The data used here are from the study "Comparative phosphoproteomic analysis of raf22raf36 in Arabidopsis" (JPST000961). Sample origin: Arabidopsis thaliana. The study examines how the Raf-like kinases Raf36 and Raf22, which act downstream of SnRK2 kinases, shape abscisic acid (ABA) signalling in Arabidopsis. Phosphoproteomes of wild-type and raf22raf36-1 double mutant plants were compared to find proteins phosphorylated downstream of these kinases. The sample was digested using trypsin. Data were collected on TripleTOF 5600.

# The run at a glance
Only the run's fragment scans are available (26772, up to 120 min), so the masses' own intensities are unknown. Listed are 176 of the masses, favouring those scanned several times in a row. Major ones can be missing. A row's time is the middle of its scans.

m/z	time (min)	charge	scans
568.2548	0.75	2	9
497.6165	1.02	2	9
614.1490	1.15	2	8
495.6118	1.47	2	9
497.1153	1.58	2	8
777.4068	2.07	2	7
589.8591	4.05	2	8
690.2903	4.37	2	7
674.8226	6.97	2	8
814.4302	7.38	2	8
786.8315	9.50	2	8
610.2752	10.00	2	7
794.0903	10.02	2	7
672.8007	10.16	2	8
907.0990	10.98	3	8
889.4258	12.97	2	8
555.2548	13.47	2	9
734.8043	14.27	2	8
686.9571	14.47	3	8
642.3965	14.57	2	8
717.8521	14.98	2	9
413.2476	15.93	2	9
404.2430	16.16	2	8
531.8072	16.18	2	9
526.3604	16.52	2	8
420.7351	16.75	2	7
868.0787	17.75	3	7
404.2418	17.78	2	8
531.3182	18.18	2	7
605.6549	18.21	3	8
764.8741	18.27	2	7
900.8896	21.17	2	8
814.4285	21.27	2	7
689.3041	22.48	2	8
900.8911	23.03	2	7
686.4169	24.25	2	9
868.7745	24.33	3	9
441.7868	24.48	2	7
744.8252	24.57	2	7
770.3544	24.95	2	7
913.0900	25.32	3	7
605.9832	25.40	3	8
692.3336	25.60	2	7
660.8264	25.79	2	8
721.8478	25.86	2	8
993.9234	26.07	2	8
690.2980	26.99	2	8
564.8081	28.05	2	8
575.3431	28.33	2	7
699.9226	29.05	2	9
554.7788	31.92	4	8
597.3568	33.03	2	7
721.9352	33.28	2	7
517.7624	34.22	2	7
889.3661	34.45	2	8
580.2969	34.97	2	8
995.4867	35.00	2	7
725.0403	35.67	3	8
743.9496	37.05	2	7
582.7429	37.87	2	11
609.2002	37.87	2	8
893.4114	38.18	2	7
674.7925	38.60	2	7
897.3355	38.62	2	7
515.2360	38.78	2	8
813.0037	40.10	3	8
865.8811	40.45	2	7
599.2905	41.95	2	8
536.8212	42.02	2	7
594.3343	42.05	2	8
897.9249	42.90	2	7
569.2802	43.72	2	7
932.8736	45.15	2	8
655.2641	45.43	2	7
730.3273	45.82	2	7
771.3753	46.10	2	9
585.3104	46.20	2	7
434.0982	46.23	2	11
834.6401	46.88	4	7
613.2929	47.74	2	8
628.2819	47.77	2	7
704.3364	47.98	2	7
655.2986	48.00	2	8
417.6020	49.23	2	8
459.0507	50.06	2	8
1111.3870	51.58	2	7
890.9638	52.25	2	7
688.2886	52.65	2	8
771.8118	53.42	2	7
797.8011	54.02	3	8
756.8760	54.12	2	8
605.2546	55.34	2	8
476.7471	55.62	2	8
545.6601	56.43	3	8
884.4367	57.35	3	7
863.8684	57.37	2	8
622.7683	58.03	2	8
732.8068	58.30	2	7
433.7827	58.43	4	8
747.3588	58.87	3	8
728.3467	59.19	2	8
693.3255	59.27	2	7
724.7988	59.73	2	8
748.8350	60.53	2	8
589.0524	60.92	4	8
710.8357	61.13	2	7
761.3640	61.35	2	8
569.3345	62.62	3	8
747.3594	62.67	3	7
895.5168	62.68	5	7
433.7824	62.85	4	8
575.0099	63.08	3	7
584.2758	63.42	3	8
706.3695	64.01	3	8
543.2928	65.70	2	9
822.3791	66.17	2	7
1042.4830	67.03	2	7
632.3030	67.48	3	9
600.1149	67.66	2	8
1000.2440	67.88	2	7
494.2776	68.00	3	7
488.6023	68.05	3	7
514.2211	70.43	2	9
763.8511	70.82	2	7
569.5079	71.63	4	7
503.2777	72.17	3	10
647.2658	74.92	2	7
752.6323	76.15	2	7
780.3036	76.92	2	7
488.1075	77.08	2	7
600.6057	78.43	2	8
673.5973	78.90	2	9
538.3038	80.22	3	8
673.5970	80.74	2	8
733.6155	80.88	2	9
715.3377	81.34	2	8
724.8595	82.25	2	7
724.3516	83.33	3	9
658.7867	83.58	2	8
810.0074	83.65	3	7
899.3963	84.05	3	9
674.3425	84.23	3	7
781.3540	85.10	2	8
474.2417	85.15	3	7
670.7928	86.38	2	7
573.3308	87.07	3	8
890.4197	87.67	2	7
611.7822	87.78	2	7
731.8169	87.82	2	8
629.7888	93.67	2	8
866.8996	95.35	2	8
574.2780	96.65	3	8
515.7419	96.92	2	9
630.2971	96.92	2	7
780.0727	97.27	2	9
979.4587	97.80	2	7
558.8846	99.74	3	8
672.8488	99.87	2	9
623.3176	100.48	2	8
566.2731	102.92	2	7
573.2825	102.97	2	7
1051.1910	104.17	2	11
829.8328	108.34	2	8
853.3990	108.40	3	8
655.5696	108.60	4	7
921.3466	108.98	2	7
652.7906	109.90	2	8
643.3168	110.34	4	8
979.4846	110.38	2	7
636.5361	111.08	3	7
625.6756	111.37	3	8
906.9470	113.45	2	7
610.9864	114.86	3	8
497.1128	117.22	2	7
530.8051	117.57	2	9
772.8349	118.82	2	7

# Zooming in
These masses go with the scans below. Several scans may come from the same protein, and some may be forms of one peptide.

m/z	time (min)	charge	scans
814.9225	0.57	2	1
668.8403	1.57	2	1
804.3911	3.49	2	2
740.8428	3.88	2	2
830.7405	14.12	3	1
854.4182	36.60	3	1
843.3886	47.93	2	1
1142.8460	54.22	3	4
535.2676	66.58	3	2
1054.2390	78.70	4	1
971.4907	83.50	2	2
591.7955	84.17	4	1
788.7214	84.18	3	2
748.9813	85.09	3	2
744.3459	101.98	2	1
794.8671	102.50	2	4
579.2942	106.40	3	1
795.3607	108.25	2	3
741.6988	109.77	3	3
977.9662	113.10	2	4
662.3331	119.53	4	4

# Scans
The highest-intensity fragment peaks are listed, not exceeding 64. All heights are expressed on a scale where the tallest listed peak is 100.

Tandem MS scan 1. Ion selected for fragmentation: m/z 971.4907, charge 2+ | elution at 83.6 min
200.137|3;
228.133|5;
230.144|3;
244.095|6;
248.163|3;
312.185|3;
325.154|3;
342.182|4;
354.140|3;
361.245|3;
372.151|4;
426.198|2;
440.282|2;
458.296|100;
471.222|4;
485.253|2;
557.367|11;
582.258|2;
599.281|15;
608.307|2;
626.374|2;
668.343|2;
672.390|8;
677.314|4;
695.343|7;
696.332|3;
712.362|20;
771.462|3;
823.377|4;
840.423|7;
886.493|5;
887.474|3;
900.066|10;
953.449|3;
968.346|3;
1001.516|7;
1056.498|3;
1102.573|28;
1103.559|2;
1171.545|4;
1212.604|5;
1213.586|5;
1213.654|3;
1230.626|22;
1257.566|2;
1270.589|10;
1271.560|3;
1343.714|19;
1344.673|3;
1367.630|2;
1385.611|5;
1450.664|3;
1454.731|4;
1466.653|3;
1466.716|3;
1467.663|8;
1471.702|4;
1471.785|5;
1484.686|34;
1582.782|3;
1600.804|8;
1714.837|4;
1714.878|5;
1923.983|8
Putative IDs:
1. NINEQLQTDDVDVPLTK (near certain, 99%)
Protein: ATP synthase gamma chain 1, chloroplastic (ATPC1, Q01908)
Matched peaks: 248.16 = y2 +TK | 361.25 = y3 +L | 458.30 = y4 +P | 557.37 = y5 +V | 672.39 = y6 +D | 771.46 = y7 +V | 886.49 = y8 +D | 1001.52 = y9 +D | 1102.57 = y10 +T | 1230.63 = y11 +Q | 1343.71 = y12 +L | 1471.79 = y13 +Q | 1600.80 = y14 +E | 1714.84 = y15 +N | 228.13 = b2 +NI | 342.18 = b3 +N | 471.22 = b4 +E | 599.28 = b5 +Q | 712.36 = b6 +L | 840.42 = b7 +Q | 1056.50 = b9 +TD | 1171.55 = b10 +D | 1270.59 = b11 +V | 1385.61 = b12 +D | 1484.69 = b13 +V | 440.28 = y4-H2O | 1212.60 = y11-H2O | 1213.59 = y11-NH3 | 1454.73 = y13-NH3 | 1582.78 = y14-H2O | 325.15 = b3-NH3 | 582.26 = b5-NH3 | 695.34 = b6-NH3 | 1367.63 = b12-H2O | 1466.65 = b13-H2O | 1467.66 = b13-NH3 | 200.14 = a2 | 244.10 = int NE | 354.14 = int NEQ-H2O | 372.15 = int NEQ

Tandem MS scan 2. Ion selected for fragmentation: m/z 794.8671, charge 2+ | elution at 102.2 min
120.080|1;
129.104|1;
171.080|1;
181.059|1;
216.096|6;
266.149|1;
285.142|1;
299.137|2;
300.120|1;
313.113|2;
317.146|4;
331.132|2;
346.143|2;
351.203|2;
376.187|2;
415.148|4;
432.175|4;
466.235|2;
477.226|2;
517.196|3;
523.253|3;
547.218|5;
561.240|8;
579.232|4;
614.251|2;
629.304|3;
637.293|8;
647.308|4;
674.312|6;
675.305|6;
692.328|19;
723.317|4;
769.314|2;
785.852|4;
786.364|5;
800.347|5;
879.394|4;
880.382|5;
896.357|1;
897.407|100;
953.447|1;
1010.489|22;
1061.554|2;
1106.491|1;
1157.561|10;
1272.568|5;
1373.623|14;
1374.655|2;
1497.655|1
Putative IDs:
1. TNTDFLPYNGDGFK (near certain, 99%)
Protein: Oxygen-evolving enhancer protein 2-1, chloroplastic (PSBP1, Q42029)
Matched peaks: 351.20 = y3 +GFK | 466.24 = y4 +D | 523.25 = y5 +G | 637.29 = y6 +N | 800.35 = y7 +Y | 897.41 = y8 +P | 1010.49 = y9 +L | 1157.56 = y10 +F | 1272.57 = y11 +D | 1373.62 = y12 +T | 216.10 = b2 +TN | 317.15 = b3 +T | 432.18 = b4 +D | 579.23 = b5 +F | 692.33 = b6 +L | 879.39 = y8-H2O | 880.38 = y8-NH3 | 299.14 = b3-H2O | 300.12 = b3-NH3 | 415.15 = b4-NH3 | 561.24 = b5-H2O | 674.31 = b6-H2O | 675.31 = b6-NH3 | 1106.49 = b10-NH3 | 785.85 = p-H2O 2+ | 786.36 = p-NH3 2+ | 376.19 = int DFL | 120.08 = imm. F

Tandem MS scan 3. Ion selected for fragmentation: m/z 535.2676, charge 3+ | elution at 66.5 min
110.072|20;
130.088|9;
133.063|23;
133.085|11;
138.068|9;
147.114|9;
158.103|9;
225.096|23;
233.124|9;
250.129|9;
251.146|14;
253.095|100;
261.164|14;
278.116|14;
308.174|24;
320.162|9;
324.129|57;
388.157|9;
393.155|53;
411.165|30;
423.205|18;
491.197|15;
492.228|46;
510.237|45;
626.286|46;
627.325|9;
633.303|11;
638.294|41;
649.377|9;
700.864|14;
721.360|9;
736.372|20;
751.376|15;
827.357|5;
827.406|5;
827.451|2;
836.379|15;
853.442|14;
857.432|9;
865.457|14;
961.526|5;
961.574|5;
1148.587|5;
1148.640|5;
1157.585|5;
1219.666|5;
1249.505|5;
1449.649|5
Putative IDs:
1. DHASVQLNIGHLDAN (near certain, 99%)
Protein: Small ribosomal subunit protein eS21z (RPS21B, Q9M337) (or a close relative)
Matched peaks: 133.06 = y1 +N | 626.29 = y6 | 253.10 = b2 +DH | 324.13 = b3 +A | 411.17 = b4 +S | 510.24 = b5 +V | 638.29 = b6 +Q | 751.38 = b7 +L | 700.86 = b13 2+ | 736.37 = b14 2+ +A | 721.36 = y7-H2O | 836.38 = y8-NH3 | 393.16 = b4-H2O | 492.23 = b5-H2O | 225.10 = a2 | 308.17 = int IGH | 110.07 = imm. H

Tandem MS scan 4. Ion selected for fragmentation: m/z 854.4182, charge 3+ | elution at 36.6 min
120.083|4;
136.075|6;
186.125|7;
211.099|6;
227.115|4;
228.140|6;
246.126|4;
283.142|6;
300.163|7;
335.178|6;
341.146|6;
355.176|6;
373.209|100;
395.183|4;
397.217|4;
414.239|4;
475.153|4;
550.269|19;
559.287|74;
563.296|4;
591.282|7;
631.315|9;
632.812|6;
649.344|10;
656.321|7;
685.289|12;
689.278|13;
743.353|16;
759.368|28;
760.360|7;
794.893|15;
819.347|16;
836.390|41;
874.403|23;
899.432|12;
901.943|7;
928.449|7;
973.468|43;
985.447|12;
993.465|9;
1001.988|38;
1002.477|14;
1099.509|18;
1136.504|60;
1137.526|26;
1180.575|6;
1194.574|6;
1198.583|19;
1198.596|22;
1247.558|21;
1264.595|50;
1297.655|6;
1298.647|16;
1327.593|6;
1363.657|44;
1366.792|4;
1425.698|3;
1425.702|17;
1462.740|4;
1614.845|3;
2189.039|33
Putative IDs:
1. NGKPVC(cam)ESLNVVQYVDEAWPEK (near certain, 98%)
Protein: Glutathione S-transferase U20 (GSTU20, Q8L7C9)
Matched peaks: 373.21 = y3 +PEK | 559.29 = y4 +W | 759.37 = y6 +EA | 874.40 = y7 +D | 973.47 = y8 +V | 1136.50 = y9 +Y | 1264.60 = y10 +Q | 1363.66 = y11 +V | 1462.74 = y12 +V | 300.16 = b3 +NGK | 397.22 = b4 +P | 656.32 = b6 +VC(cam) | 1099.51 = b10 | 550.27 = b10 2+ | 1198.58 = b11 +V | 1297.66 = b12 +V | 649.34 = b12 2+ | 1425.70 = b13 +Q | 794.89 = b14 2+ +Y | 901.94 = b16 2+ +VD | 1001.99 = b18 2+ +EA | 2189.04 = b19 +W | 1247.56 = y10-NH3 | 283.14 = b3-NH3 | 1180.58 = b11-H2O | 591.28 = b11-NH3 2+ | 993.47 = b18-NH3 2+ | 186.13 = int GK | 355.18 = int AWP | 414.24 = int SLNV | 136.08 = imm. Y

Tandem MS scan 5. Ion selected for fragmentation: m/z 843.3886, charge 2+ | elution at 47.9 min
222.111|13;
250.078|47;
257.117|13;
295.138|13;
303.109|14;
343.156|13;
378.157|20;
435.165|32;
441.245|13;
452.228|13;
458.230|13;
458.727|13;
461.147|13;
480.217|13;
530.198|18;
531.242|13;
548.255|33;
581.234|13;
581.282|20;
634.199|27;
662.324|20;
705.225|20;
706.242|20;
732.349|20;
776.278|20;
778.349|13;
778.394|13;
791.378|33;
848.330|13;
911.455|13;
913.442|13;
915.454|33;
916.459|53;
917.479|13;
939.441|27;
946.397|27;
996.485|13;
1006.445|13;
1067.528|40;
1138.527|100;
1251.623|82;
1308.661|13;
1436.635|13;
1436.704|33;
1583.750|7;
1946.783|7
Putative IDs:
1. NEVHTVC(cam)VGAAIGQAC(cam) (near certain, 99%)
Protein: ATP-dependent Clp protease proteolytic subunit-related protein 3, chloroplastic (CLPR3, Q8L770)
Matched peaks: 435.17 = y4 | 548.26 = y5 +I | 1006.45 = y10 | 343.16 = b3 +NEV | 480.22 = b4 +H | 939.44 = b8 | 1138.53 = b11 +GAA | 1251.62 = b12 +I | 1308.66 = b13 +G | 1436.70 = b14 +Q | 662.32 = b6-H2O | 452.23 = a4

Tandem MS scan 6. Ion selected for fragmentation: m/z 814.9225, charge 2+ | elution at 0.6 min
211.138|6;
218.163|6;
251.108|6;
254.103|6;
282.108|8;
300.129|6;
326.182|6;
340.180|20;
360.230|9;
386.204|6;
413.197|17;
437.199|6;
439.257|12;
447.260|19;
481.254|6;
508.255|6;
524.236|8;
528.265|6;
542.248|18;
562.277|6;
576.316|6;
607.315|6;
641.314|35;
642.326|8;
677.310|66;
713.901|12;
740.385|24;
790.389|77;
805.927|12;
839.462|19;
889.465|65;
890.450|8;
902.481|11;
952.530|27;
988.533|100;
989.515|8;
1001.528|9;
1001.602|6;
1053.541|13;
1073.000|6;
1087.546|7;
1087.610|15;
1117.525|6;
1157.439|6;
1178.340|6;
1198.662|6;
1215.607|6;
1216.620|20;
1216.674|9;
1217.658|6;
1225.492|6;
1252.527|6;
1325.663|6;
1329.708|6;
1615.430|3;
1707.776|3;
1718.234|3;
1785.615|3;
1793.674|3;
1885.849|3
Putative IDs:
1. DSPLEVVVLN(deam)DSGGVK (near certain, 99%)
Protein: Glyceraldehyde-3-phosphate dehydrogenase GAPB, chloroplastic (GAPB, P25857)
Matched peaks: 360.23 = y4 | 447.26 = y5 +S | 562.28 = y6 +D | 677.31 = y7 +N(deam) | 790.39 = y8 +L | 889.47 = y9 +V | 988.53 = y10 +V | 1087.61 = y11 +V | 1216.62 = y12 +E | 1329.71 = y13 +L | 713.90 = y14 2+ +P | 413.20 = b4 | 542.25 = b5 +E | 641.31 = b6 +V | 740.39 = b7 +V | 839.46 = b8 +V | 952.53 = b9 +L | 282.11 = b3-H2O | 524.24 = b5-H2O | 805.93 = p-H2O 2+ | 439.26 = int PLEV

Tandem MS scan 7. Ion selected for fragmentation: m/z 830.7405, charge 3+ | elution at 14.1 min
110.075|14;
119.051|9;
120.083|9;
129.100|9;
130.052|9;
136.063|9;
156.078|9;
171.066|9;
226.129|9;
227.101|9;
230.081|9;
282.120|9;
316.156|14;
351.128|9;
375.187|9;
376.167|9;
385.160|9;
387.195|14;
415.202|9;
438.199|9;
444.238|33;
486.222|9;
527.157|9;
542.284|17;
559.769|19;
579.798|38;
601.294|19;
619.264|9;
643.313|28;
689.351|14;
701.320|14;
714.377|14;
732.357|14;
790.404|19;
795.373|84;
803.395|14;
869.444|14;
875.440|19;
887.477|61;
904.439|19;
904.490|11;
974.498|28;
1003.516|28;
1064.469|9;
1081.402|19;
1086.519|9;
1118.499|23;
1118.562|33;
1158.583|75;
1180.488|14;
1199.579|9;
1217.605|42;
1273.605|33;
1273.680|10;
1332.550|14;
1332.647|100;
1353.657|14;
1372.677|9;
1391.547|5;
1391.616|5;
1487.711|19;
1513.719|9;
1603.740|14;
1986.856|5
Putative IDs:
1. DKPDYLATVDVDPSSPTFSSVIH (near certain, 99%)
Protein: Selenium-binding protein 2 (SBP2, Q93WN0)
Matched peaks: 156.08 = y1 +H | 542.28 = y5 | 689.35 = y6 +F | 790.40 = y7 +T | 887.48 = y8 +P | 444.24 = y8 2+ | 974.50 = y9 +S | 1158.58 = y11 +PS | 579.80 = y11 2+ | 1273.61 = y12 +D | 1372.68 = y13 +V | 1487.71 = y14 +D | 619.26 = b5 | 732.36 = b6 +L | 803.40 = b7 +A | 904.44 = b8 +T | 1003.52 = b9 +V | 559.77 = b10 2+ +D | 1217.61 = b11 +V | 1332.65 = b12 +D | 1603.74 = b15 +PSS | 869.44 = y8-H2O | 227.10 = b2-NH3 | 438.20 = b4-H2O | 1199.58 = b11-H2O | 120.08 = imm. F

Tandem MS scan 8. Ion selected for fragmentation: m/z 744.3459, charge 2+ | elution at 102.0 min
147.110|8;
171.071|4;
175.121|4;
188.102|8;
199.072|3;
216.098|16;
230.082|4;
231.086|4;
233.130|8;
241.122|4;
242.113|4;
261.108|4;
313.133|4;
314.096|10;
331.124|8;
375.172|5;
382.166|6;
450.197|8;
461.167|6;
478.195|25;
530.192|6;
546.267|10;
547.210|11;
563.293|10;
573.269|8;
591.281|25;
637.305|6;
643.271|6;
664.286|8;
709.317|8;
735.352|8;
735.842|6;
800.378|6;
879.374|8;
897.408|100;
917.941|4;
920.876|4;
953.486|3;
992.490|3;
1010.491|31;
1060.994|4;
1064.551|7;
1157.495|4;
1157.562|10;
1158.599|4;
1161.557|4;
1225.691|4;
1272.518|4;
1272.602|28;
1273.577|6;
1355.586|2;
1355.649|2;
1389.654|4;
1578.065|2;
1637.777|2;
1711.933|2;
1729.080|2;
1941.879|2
Compared with scan 2, the neutral mass is about 101.04 Da lighter. Shared peaks include scan 2's y6, y8, y9 and y10. Moved by the same mass: scan 2's b3 to 216.10 (b2 here), b4 to 331.12 (b3 here), b5 to 478.20 (b4 here), b6 to 591.28 (b5 here), y12 to 1272.60 (y11 here).
Putative IDs:
1. NTDFLPYNGDGFK (near certain, 99%)
Protein: Oxygen-evolving enhancer protein 2-1, chloroplastic (PSBP1, Q42029)
Matched peaks: 147.11 = y1 +K | 637.31 = y6 | 897.41 = y8 +PY | 1010.49 = y9 +L | 1157.56 = y10 +F | 1272.60 = y11 +D | 216.10 = b2 +NT | 331.12 = b3 +D | 478.20 = b4 +F | 591.28 = b5 +L | 992.49 = y9-H2O | 1355.65 = y12-H2O | 199.07 = b2-NH3 | 314.10 = b3-NH3 | 461.17 = b4-NH3 | 573.27 = b5-H2O | 188.10 = a2 | 450.20 = a4 | 735.35 = p-H2O 2+ | 735.84 = p-NH3 2+ | 547.21 = int PYNGD

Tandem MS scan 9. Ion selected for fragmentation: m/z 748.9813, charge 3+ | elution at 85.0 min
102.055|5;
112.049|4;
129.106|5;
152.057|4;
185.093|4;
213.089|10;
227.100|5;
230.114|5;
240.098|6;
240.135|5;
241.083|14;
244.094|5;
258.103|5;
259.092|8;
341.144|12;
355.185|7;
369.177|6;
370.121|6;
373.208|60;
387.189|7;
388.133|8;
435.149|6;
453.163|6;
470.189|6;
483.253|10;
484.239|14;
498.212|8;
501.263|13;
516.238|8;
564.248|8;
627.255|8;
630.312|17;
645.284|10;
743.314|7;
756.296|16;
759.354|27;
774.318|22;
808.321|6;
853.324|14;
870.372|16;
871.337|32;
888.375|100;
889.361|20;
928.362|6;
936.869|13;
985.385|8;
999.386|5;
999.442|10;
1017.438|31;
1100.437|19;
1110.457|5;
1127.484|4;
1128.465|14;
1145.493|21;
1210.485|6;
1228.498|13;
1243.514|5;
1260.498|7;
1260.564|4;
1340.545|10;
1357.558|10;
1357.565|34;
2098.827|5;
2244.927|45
Putative IDs:
1. KEEEEENPDQEEEEQPEK (near certain, 99%)
Protein: Arginine/serine-rich-like splicing factor (CGL20A, Q9SII4)
Matched peaks: 373.21 = y3 +PEK | 501.26 = y4 +Q | 630.31 = y5 +E | 759.35 = y6 +E | 1017.44 = y8 +EE | 1145.49 = y9 +Q | 1260.50 = y10 +D | 1357.57 = y11 +P | 387.19 = b3 +KEE | 516.24 = b4 +E | 645.28 = b5 +E | 774.32 = b6 +E | 888.38 = b7 +N | 1100.44 = b9 +PD | 1228.50 = b10 +Q | 1357.56 = b11 +E | 808.32 = b13 2+ +EE | 936.87 = b15 2+ +EQ | 985.39 = b16 2+ +P | 2098.83 = b17 +E | 483.25 = y4-H2O | 484.24 = y4-NH3 | 870.37 = y7-H2O | 999.44 = y8-H2O | 1127.48 = y9-H2O | 1128.47 = y9-NH3 | 564.25 = y9-H2O 2+ | 1243.51 = y10-NH3 | 1340.55 = y11-NH3 | 240.14 = b2-H2O | 369.18 = b3-H2O | 185.09 = b3-H2O 2+ | 498.21 = b4-H2O | 627.26 = b5-H2O | 756.30 = b6-H2O | 871.34 = b7-NH3 | 1210.49 = b10-H2O | 928.36 = b15-NH3 2+ | 743.31 = p-NH3 3+ | 2244.93 = p | 213.09 = int PD | 241.08 = int EE-H2O | 244.09 = int EN | 259.09 = int EE | 341.14 = int ENP | 470.19 = int EENP | 102.06 = imm. E

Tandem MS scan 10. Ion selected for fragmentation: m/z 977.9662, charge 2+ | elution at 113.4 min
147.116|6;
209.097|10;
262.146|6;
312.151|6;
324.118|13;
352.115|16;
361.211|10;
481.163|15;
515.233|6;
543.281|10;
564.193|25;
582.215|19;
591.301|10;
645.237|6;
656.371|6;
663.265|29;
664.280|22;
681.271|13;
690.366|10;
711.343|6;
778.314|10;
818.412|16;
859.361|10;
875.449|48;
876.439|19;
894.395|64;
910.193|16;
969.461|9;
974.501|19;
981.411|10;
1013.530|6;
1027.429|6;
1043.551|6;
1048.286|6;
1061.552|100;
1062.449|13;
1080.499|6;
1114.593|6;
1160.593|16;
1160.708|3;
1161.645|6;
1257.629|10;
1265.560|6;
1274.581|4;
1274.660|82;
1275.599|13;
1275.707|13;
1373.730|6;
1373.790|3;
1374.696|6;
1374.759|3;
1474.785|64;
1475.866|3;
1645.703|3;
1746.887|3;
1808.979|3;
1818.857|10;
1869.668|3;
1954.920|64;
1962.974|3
Putative IDs:
1. C(triox)SLETVNVSVGQVTEVDK (very likely, 85%)
Protein: Thioredoxin F1, chloroplastic (At3g02730, Q9XFH8)
Matched peaks: 361.21 = y3 +VDK | 591.30 = y5 +TE | 690.37 = y6 +V | 818.41 = y7 +Q | 875.45 = y8 +G | 974.50 = y9 +V | 1061.55 = y10 +S | 1160.59 = y11 +V | 1274.66 = y12 +N | 1373.73 = y13 +V | 1474.79 = y14 +T | 352.12 = b3 +C(triox)SL | 481.16 = b4 +E | 582.22 = b5 +T | 681.27 = b6 +V | 894.40 = b8 +NV | 981.41 = b9 +S | 1080.50 = b10 +V | 1265.56 = b12 +GQ | 1043.55 = y10-H2O | 1257.63 = y12-NH3 | 564.19 = b5-H2O | 663.27 = b6-H2O | 324.12 = a3 | 969.46 = p-NH3 2+ | 1954.92 = p

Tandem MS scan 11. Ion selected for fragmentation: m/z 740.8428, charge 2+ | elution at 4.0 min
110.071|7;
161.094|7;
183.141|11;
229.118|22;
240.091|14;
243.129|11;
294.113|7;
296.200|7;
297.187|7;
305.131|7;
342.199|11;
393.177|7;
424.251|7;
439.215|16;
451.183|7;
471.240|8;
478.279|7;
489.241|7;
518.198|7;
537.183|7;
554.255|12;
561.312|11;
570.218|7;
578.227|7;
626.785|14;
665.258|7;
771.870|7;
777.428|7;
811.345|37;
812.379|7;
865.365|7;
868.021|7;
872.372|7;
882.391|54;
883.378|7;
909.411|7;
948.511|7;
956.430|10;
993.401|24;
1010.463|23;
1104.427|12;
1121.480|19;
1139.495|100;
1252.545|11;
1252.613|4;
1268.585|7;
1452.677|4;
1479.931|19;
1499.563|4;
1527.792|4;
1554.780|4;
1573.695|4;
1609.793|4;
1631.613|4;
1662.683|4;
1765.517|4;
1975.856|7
Putative IDs:
1. N(deam)LIEQAEQDYEK (near certain, 98%)
Protein: Chaperonin 60 subunit beta 1, chloroplastic (CPN60B1, P21240) (or a close relative)
Matched peaks: 439.22 = y3 +YEK | 554.26 = y4 +D | 811.35 = y6 +EQ | 882.39 = y7 +A | 1139.50 = y9 +EQ | 1252.55 = y10 +I | 626.79 = y10 2+ | 229.12 = b2 +N(deam)L | 342.20 = b3 +I | 471.24 = b4 +E | 865.37 = y7-NH3 | 993.40 = y8-NH3 | 1121.48 = y9-H2O

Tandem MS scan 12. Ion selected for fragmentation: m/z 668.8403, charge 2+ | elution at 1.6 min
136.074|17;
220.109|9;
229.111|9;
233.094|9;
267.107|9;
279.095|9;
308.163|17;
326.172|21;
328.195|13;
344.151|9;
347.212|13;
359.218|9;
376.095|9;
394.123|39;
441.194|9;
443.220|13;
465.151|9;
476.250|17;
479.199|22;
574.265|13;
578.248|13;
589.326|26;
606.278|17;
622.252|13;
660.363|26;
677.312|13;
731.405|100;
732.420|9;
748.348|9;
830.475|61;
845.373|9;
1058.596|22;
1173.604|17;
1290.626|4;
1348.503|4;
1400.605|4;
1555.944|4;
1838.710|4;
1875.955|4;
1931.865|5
Putative IDs:
1. YDDLVAAIETAR (near certain, 99%)
Protein: Thioredoxin F1, chloroplastic (At3g02730, Q9XFH8)
Matched peaks: 476.25 = y4 | 589.33 = y5 +I | 660.36 = y6 +A | 731.41 = y7 +A | 830.48 = y8 +V | 1058.60 = y10 +DL | 1173.60 = y11 +D | 279.10 = b2 +YD | 394.12 = b3 +D | 606.28 = b5 +LV | 677.31 = b6 +A | 748.35 = b7 +A | 136.07 = imm. Y

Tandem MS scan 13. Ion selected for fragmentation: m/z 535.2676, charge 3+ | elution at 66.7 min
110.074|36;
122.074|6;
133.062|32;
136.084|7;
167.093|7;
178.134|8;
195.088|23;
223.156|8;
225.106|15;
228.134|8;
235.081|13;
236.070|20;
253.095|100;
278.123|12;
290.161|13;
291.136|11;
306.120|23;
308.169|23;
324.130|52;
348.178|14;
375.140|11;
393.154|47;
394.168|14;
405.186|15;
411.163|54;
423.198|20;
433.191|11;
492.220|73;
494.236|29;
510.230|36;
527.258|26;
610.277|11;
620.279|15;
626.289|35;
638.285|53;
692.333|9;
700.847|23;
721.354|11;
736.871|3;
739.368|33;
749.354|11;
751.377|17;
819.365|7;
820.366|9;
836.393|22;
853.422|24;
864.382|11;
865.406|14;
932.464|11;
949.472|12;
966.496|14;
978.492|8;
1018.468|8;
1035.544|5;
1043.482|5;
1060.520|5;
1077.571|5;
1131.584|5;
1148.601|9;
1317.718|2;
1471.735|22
The same precursor as scan 3 and at about the same time. Recurring here: that scan's b3, b4, b5, b6, b7, b13 2+, y1 and y6.
Putative IDs:
1. DHASVQLNIGHLDAN (near certain, 99%)
Protein: Small ribosomal subunit protein eS21z (RPS21B, Q9M337) (or a close relative)
Matched peaks: 133.06 = y1 +N | 626.29 = y6 | 739.37 = y7 +I | 853.42 = y8 +N | 966.50 = y9 +L | 253.10 = b2 +DH | 324.13 = b3 +A | 411.16 = b4 +S | 510.23 = b5 +V | 638.29 = b6 +Q | 751.38 = b7 +L | 865.41 = b8 +N | 978.49 = b9 +I | 700.85 = b13 2+ | 1471.74 = b14 +A | 721.35 = y7-H2O | 836.39 = y8-NH3 | 949.47 = y9-NH3 | 235.08 = b2-H2O | 306.12 = b3-H2O | 393.15 = b4-H2O | 492.22 = b5-H2O | 620.28 = b6-H2O | 692.33 = b13-NH3 2+ | 167.09 = int GH-CO | 195.09 = int GH | 228.13 = int VQ | 308.17 = int IGH | 423.20 = int GHLD | 110.07 = imm. H

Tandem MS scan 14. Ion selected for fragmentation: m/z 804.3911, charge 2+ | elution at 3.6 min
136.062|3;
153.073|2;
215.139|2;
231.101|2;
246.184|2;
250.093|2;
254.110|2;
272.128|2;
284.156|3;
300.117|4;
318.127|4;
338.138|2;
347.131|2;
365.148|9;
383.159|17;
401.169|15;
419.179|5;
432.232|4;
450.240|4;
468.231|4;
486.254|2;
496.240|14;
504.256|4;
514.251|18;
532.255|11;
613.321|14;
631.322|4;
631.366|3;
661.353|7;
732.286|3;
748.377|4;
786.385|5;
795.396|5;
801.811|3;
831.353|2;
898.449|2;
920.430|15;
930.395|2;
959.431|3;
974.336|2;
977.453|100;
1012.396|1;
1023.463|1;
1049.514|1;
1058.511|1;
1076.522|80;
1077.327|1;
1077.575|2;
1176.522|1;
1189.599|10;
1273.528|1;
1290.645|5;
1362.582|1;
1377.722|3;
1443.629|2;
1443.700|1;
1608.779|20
Putative IDs:
1. ETSTIVGDGSTQDAVK (near certain, 99%)
Protein: Chaperonin 60 subunit beta 1, chloroplastic (CPN60B1, P21240)
Matched peaks: 246.18 = y2 +VK | 661.35 = y6 | 748.38 = y7 +S | 920.43 = y9 +DG | 977.45 = y10 +G | 1076.52 = y11 +V | 1189.60 = y12 +I | 1290.65 = y13 +T | 231.10 = b2 +ET | 318.13 = b3 +S | 419.18 = b4 +T | 532.26 = b5 +I | 631.32 = b6 +V | 1176.52 = b12 | 1362.58 = b14 +DA | 959.43 = y10-H2O | 1058.51 = y11-H2O | 300.12 = b3-H2O | 401.17 = b4-H2O | 514.25 = b5-H2O | 613.32 = b6-H2O | 1273.53 = b13-H2O | 1443.63 = b15-H2O | 795.40 = p-H2O 2+ | 215.14 = int TI

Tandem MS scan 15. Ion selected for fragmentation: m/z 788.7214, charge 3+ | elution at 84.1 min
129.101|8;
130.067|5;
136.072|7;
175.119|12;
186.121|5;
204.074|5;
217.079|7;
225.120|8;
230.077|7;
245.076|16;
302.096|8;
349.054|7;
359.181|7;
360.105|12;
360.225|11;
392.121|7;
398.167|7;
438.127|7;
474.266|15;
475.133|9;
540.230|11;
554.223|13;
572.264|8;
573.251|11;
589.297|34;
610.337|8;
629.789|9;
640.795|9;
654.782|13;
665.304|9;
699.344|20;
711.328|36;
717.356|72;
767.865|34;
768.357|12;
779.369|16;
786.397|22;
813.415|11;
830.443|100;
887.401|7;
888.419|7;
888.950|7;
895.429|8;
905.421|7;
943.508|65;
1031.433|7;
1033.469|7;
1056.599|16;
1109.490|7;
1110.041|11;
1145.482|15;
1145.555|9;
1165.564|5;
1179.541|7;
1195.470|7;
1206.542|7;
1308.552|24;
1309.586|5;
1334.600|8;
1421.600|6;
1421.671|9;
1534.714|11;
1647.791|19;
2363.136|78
Putative IDs:
1. KKDEGLDEDDYLLLQDNNVK (near certain, 99%)
Protein: Transcription elongation factor SPT6 homolog (SPT6, A8MS85)
Matched peaks: 360.23 = y3 +NVK | 474.27 = y4 +N | 589.30 = y5 +D | 717.36 = y6 +Q | 359.18 = y6 2+ | 830.44 = y7 +L | 943.51 = y8 +L | 1056.60 = y9 +L | 610.34 = y10 2+ +Y | 129.10 = b2 2+ +KK | 786.40 = b7 | 1145.48 = b10 +EDD | 573.25 = b10 2+ | 1308.55 = b11 +Y | 654.78 = b11 2+ | 1421.67 = b12 +L | 711.33 = b12 2+ | 1534.71 = b13 +L | 767.87 = b13 2+ | 1647.79 = b14 +L | 572.26 = y5-NH3 | 699.34 = y6-H2O | 813.42 = y7-NH3 | 895.43 = y15-NH3 2+ | 1110.04 = y19-NH3 2+ | 230.08 = int DN | 245.08 = int DE | 302.10 = int DEG | 360.11 = int DED | 475.13 = int DEDD

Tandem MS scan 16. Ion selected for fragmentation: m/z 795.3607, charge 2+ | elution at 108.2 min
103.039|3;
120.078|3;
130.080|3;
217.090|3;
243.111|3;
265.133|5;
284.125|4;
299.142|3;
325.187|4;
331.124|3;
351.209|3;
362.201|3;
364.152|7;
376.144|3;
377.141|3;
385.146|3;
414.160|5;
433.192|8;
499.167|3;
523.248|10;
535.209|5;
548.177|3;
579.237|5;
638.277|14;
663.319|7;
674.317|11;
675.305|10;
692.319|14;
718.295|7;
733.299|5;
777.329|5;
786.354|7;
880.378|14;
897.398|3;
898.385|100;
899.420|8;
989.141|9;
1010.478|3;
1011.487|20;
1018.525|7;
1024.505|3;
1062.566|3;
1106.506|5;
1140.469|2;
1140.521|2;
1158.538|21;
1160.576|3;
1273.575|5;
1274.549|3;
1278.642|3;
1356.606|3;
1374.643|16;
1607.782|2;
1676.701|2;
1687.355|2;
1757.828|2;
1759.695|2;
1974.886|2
Compared with scan 2, the neutral mass is about 0.99 Da heavier. The peaks in common include scan 2's b5, b6, y3 and y5. Shifted by that mass: scan 2's y6 to 638.28, y8 to 898.39, y9 to 1011.49, y10 to 1158.54, y11 to 1273.58.
Putative IDs:
1. TNTDFLPYN(deam)GDGFK (near certain, 99%)
Protein: Oxygen-evolving enhancer protein 2-1, chloroplastic (PSBP1, Q42029)
Matched peaks: 351.21 = y3 +GFK | 523.25 = y5 +GD | 638.28 = y6 +N(deam) | 898.39 = y8 +PY | 1011.49 = y9 +L | 1158.54 = y10 +F | 1273.58 = y11 +D | 1374.64 = y12 +T | 579.24 = b5 | 692.32 = b6 +L | 880.38 = y8-H2O | 1140.52 = y10-H2O | 1356.61 = y12-H2O | 414.16 = b4-H2O | 674.32 = b6-H2O | 675.31 = b6-NH3 | 786.35 = p-H2O 2+ | 331.12 = int NTD | 377.14 = int GDGF | 120.08 = imm. F

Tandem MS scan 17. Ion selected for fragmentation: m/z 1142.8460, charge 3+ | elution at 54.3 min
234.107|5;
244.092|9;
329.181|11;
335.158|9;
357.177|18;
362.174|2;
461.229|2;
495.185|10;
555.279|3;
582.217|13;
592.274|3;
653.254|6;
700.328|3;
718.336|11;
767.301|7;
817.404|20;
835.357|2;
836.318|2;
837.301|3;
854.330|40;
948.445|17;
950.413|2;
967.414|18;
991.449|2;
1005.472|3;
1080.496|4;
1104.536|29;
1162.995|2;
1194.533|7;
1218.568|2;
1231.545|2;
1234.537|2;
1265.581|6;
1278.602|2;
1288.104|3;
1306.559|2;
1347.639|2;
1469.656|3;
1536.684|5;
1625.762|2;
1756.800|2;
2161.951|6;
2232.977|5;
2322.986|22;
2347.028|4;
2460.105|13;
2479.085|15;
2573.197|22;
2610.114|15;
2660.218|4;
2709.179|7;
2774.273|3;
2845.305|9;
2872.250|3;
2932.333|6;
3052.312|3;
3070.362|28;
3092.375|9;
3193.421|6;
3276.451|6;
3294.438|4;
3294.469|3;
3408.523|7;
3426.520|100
Putative IDs:
1. GADIPTYVMGVNEQDYGHDVANIISNASC(cam)TTN (near certain, 99%)
Protein: Glyceraldehyde-3-phosphate dehydrogenase GAPB, chloroplastic (GAPB, P25857)
Matched peaks: 234.11 = y2 +TN | 335.16 = y3 +T | 495.19 = y4 +C(cam) | 582.22 = y5 +S | 653.25 = y6 +A | 767.30 = y7 +N | 854.33 = y8 +S | 967.41 = y9 +I | 1080.50 = y10 +I | 1194.53 = y11 +N | 1265.58 = y12 +A | 2322.99 = y21 | 2479.09 = y23 +GV | 2610.11 = y24 +M | 2709.18 = y25 +V | 2872.25 = y26 +Y | 3070.36 = y28 +PT | 244.09 = b3 +GAD | 357.18 = b4 +I | 555.28 = b6 +PT | 718.34 = b7 +Y | 817.40 = b8 +V | 948.45 = b9 +M | 1005.47 = b10 +G | 1104.54 = b11 +V | 1218.57 = b12 +N | 1347.64 = b13 +E | 2161.95 = b20 | 2232.98 = b21 +A | 2347.03 = b22 +N | 2460.11 = b23 +I | 2573.20 = b24 +I | 2660.22 = b25 +S | 2774.27 = b26 +N | 2845.31 = b27 +A | 2932.33 = b28 +S | 3092.38 = b29 +C(cam) | 3193.42 = b30 +T | 3294.47 = b31 +T | 836.32 = y8-H2O | 837.30 = y8-NH3 | 1231.55 = y23-NH3 2+ | 3052.31 = y28-H2O | 700.33 = b7-H2O | 1278.60 = b24-NH3 2+ | 3276.45 = b31-H2O | 329.18 = a4 | 3426.52 = p | 362.17 = int PTY

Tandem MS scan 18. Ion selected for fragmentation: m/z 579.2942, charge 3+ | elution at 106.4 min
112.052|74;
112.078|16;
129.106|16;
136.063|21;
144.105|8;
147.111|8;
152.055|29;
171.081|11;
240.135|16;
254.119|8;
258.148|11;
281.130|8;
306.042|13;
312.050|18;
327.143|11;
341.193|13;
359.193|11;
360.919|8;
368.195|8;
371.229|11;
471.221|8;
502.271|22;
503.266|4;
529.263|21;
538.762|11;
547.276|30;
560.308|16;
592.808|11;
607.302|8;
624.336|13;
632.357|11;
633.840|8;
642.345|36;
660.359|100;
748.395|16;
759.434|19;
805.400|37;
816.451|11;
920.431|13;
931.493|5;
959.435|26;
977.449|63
Compared with scan 14, the neutral mass is about 128.09 Da heavier. Shared peaks include scan 14's y9 and y10. Shifted by that mass: scan 14's b2 to 359.19 (b3 here), b4 to 547.28 (b5 here), b5 to 660.36 (b6 here).
Putative IDs:
1. KETSTIVGDGSTQDAVK (near certain, 99%)
Protein: Chaperonin 60 subunit beta 1, chloroplastic (CPN60B1, P21240)
Matched peaks: 147.11 = y1 +K | 560.31 = y5 | 748.40 = y7 +ST | 805.40 = y8 +G | 920.43 = y9 +D | 977.45 = y10 +G | 538.76 = y11 2+ +V | 258.15 = b2 +KE | 359.19 = b3 +T | 547.28 = b5 +ST | 660.36 = b6 +I | 759.43 = b7 +V | 816.45 = b8 +G | 959.44 = y10-H2O | 240.14 = b2-H2O | 529.26 = b5-H2O | 642.35 = b6-H2O | 371.23 = int TIVG

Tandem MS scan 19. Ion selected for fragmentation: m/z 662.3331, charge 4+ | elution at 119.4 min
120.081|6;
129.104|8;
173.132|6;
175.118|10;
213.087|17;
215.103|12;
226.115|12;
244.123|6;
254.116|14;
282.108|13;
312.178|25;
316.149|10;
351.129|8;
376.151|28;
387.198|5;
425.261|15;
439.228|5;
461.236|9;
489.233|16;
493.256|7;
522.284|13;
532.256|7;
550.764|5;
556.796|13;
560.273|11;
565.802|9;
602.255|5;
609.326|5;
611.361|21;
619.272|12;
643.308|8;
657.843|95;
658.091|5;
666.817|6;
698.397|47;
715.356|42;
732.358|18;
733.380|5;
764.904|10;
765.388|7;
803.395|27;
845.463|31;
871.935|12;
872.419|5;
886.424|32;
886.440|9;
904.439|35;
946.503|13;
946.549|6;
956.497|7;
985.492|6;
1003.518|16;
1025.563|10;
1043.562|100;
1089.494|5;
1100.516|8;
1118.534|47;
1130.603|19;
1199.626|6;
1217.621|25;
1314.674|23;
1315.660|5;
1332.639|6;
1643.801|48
Against scan 7, this peptide measures about 156.10 Da heavier. The peaks in common include scan 7's b5, b6, b7, b8, b9, b11 and b12. Moved by the same mass: that scan's y1 to 312.18 (y2 here), y5 to 698.40 (y6 here), y6 to 845.46 (y7 here), y7 to 946.50 (y8 here), y8 to 1043.56 (y9 here).
Putative IDs:
1. DKPDYLATVDVDPSSPTFSSVIHR (near certain, 98%)
Protein: Selenium-binding protein 2 (SBP2, Q93WN0)
Matched peaks: 175.12 = y1 +R | 312.18 = y2 +H | 425.26 = y3 +I | 611.36 = y5 +SV | 698.40 = y6 +S | 845.46 = y7 +F | 946.50 = y8 +T | 1043.56 = y9 +P | 522.28 = y9 2+ | 1130.60 = y10 +S | 565.80 = y10 2+ | 609.33 = y11 2+ +S | 1314.67 = y12 +P | 657.84 = y12 2+ | 1643.80 = y15 +DVD | 871.94 = y16 2+ +V | 619.27 = b5 | 732.36 = b6 +L | 803.40 = b7 +A | 904.44 = b8 +T | 1003.52 = b9 +V | 1118.53 = b10 +D | 1217.62 = b11 +V | 1332.64 = b12 +D | 666.82 = b12 2+ | 715.36 = b13 2+ +P | 1025.56 = y9-H2O | 556.80 = y10-H2O 2+ | 1199.63 = y11-H2O | 226.12 = b2-H2O | 602.26 = b5-NH3 | 886.42 = b8-H2O | 985.49 = b9-H2O | 493.26 = b9-H2O 2+ | 1100.52 = b10-H2O | 550.76 = b10-H2O 2+ | 213.09 = int PD | 215.10 = int VD | 316.15 = int TVD | 376.15 = int PDY | 489.23 = int PDYL | 560.27 = int PDYLA | 120.08 = imm. F

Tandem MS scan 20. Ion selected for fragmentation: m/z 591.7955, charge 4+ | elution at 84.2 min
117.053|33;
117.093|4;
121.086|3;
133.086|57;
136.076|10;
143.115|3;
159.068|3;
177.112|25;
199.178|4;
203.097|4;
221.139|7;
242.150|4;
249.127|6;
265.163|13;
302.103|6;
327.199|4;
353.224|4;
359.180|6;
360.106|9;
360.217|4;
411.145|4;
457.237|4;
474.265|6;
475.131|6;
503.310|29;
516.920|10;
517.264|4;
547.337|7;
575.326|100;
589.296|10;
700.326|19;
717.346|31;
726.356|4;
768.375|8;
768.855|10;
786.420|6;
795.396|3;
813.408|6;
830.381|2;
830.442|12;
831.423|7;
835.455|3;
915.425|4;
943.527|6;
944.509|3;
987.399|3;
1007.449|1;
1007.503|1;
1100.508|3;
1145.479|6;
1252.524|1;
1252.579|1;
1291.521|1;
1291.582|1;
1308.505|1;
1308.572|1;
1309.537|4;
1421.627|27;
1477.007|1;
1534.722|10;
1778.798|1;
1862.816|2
The same neutral mass as scan 15, in a different charge state and at about the same time. The peaks in common include that scan's b11, b13, y4, y5, y6, y6 2+, y7 and y8.
Putative IDs:
1. KKDEGLDEDDYLLLQDNNVK (very likely, 90%)
Protein: Transcription elongation factor SPT6 homolog (SPT6, A8MS85)
Matched peaks: 474.27 = y4 | 589.30 = y5 +D | 717.35 = y6 +Q | 359.18 = y6 2+ | 830.44 = y7 +L | 943.53 = y8 +L | 915.43 = b8 | 1145.48 = b10 +DD | 1308.57 = b11 +Y | 1421.63 = b12 +L | 1534.72 = b13 +L | 457.24 = y4-NH3 | 700.33 = y6-NH3 | 813.41 = y7-NH3 | 768.38 = b7-H2O | 1291.52 = b11-NH3 | 1100.51 = b19-H2O 2+ | 360.11 = int DED | 475.13 = int DEDD | 136.08 = imm. Y

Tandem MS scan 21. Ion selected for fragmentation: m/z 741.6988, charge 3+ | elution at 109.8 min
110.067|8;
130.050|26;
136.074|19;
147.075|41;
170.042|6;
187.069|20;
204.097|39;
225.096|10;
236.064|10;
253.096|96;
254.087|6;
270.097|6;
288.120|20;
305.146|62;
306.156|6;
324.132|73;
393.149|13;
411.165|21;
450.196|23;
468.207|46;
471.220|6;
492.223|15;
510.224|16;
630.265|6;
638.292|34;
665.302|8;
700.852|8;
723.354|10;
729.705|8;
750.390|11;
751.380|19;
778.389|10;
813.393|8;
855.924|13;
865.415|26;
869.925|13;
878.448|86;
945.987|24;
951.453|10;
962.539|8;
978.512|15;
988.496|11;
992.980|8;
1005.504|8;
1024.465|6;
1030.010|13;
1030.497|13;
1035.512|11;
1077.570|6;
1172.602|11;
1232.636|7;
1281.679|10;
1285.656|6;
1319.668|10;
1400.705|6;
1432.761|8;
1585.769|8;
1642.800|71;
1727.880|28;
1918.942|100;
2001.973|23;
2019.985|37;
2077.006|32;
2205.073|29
Relative to scan 3, this peptide measures about 619.29 Da heavier. The peaks in common include scan 3's b2, b3, b4, b5, b6, b7 and b13 2+.
Putative IDs:
1. DHASVQLNIGHLDANGLYTGQ (near certain, 99%)
Protein: Small ribosomal subunit protein eS21z (RPS21B, Q9M337) (or a close relative)
Matched peaks: 147.08 = y1 +Q | 204.10 = y2 +G | 305.15 = y3 +T | 468.21 = y4 +Y | 253.10 = b2 +DH | 324.13 = b3 +A | 411.17 = b4 +S | 510.22 = b5 +V | 638.29 = b6 +Q | 751.38 = b7 +L | 865.42 = b8 +N | 978.51 = b9 +I | 1035.51 = b10 +G | 1172.60 = b11 +H | 1285.66 = b12 +L | 1400.71 = b13 +D | 700.85 = b13 2+ | 1585.77 = b15 +AN | 1642.80 = b16 +G | 878.45 = b17 2+ +L | 1918.94 = b18 +Y | 2019.99 = b19 +T | 2077.01 = b20 +G | 130.05 = y1-NH3 | 187.07 = y2-NH3 | 288.12 = y3-NH3 | 450.20 = y4-H2O | 393.15 = b4-H2O | 492.22 = b5-H2O | 813.39 = b16-NH3 2+ | 869.93 = b17-NH3 2+ | 951.45 = b18-NH3 2+ | 2001.97 = b19-H2O | 1030.01 = b20-H2O 2+ | 1030.50 = b20-NH3 2+ | 225.10 = a2 | 136.07 = imm. Y

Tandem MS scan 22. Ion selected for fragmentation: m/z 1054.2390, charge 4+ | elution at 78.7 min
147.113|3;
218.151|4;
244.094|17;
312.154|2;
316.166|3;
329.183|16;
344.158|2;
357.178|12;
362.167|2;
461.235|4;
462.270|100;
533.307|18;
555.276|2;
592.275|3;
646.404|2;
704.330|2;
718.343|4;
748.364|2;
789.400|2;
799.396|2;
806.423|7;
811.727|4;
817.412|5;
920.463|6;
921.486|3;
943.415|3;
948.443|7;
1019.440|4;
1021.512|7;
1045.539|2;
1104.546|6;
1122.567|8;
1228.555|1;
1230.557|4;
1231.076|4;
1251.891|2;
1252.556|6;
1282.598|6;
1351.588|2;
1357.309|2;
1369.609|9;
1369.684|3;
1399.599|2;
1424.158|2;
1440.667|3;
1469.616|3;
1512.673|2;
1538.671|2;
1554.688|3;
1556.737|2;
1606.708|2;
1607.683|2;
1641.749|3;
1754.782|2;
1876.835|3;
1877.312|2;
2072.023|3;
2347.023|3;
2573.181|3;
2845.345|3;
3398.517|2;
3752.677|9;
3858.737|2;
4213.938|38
Compared with scan 17, this peptide measures about 787.41 Da heavier. The peaks in common include scan 17's b6, b7, b8, b9, b11, b22, b24 and b27. Shifted by that mass: that scan's y2 to 1021.51 (y9 here), y3 to 1122.57 (y10 here), y4 to 1282.60 (y11 here), y5 to 1369.61 (y12 here), y6 to 1440.67 (y13 here).
Putative IDs:
1. GADIPTYVMGVNEQDYGHDVANIISNASC(cam)TTNC(cam)LAPFAK (near certain, 99%)
Protein: Glyceraldehyde-3-phosphate dehydrogenase GAPB, chloroplastic (GAPB, P25857)
Matched peaks: 147.11 = y1 +K | 218.15 = y2 +A | 462.27 = y4 +PF | 533.31 = y5 +A | 646.40 = y6 +L | 806.42 = y7 +C(cam) | 920.46 = y8 +N | 1021.51 = y9 +T | 1122.57 = y10 +T | 1282.60 = y11 +C(cam) | 1369.61 = y12 +S | 1440.67 = y13 +A | 1554.69 = y14 +N | 1641.75 = y15 +S | 1231.08 = y23 2+ | 244.09 = b3 +GAD | 357.18 = b4 +I | 555.28 = b6 +PT | 718.34 = b7 +Y | 817.41 = b8 +V | 948.44 = b9 +M | 1104.55 = b11 +GV | 2347.02 = b22 | 1230.56 = b23 2+ +I | 2573.18 = b24 +I | 2845.35 = b27 +SNA | 3752.68 = b35 | 1876.84 = b35 2+ | 789.40 = y7-NH3 | 1351.59 = y12-H2O | 799.40 = b8-H2O | 329.18 = a4 | 4213.94 = p | 316.17 = int APF

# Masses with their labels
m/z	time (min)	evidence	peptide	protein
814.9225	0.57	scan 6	DSPLEVVVLN(deam)DSGGVK	GAPB
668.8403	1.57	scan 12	YDDLVAAIETAR	At3g02730
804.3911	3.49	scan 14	ETSTIVGDGSTQDAVK	CPN60B1
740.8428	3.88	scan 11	N(deam)LIEQAEQDYEK	CPN60B1 (or a close relative)
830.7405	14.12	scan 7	DKPDYLATVDVDPSSPTFSSVIH	SBP2
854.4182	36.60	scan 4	NGKPVC(cam)ESLNVVQYVDEAWPEK	GSTU20
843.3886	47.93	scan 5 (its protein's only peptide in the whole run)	NEVHTVC(cam)VGAAIGQAC(cam)	CLPR3 (rests on one peptide)
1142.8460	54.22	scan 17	GADIPTYVMGVNEQDYGHDVANIISNASC(cam)TTN	GAPB
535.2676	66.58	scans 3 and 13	DHASVQLNIGHLDAN	RPS21B (or a close relative)
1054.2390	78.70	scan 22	GADIPTYVMGVNEQDYGHDVANIISNASC(cam)TTNC(cam)LAPFAK	GAPB
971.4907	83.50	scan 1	NINEQLQTDDVDVPLTK	ATPC1
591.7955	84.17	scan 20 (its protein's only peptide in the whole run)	KKDEGLDEDDYLLLQDNNVK	SPT6 (rests on one peptide)
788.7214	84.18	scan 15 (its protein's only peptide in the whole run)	KKDEGLDEDDYLLLQDNNVK	SPT6 (rests on one peptide)
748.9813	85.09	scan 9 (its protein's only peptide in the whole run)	KEEEEENPDQEEEEQPEK	CGL20A (rests on one peptide)
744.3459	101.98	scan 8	NTDFLPYNGDGFK	PSBP1
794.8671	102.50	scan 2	TNTDFLPYNGDGFK	PSBP1
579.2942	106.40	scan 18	KETSTIVGDGSTQDAVK	CPN60B1
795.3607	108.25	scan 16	TNTDFLPYN(deam)GDGFK	PSBP1
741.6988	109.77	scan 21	DHASVQLNIGHLDANGLYTGQ	RPS21B (or a close relative)
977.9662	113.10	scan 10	C(triox)SLETVNVSVGQVTEVDK	At3g02730
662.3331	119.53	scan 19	DKPDYLATVDVDPSSPTFSSVIHR	SBP2

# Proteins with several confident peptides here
- Scans 2, 8 and 16: 2 peptides of Oxygen-evolving enhancer protein 2-1, chloroplastic (PSBP1, Q42029). These scans cover residues 91-104 of its 263 residues.
- Scans 3, 13 and 21: 2 peptides of Small ribosomal subunit protein eS21z (RPS21B, Q9M337). These scans cover residues 28-48 of its 82 residues. Each could also come from a close relative.
- Scans 6, 17 and 22: 3 peptides of Glyceraldehyde-3-phosphate dehydrogenase GAPB, chloroplastic (GAPB, P25857). These scans cover residues 105-120 and 207-245 of its 447 residues.
- Scans 7 and 19: 2 peptides of Selenium-binding protein 2 (SBP2, Q93WN0). These scans cover residues 53-76 of its 487 residues.
- Scans 10 and 12: 2 peptides of Thioredoxin F1, chloroplastic (At3g02730, Q9XFH8). These scans cover residues 58-75 and 162-173 of its 178 residues.
- Scans 11, 14 and 18: 3 peptides of Chaperonin 60 subunit beta 1, chloroplastic (CPN60B1, P21240). These scans cover residues 381-397 and 405-416 of its 600 residues. 1 of the peptides could also come from a close relative.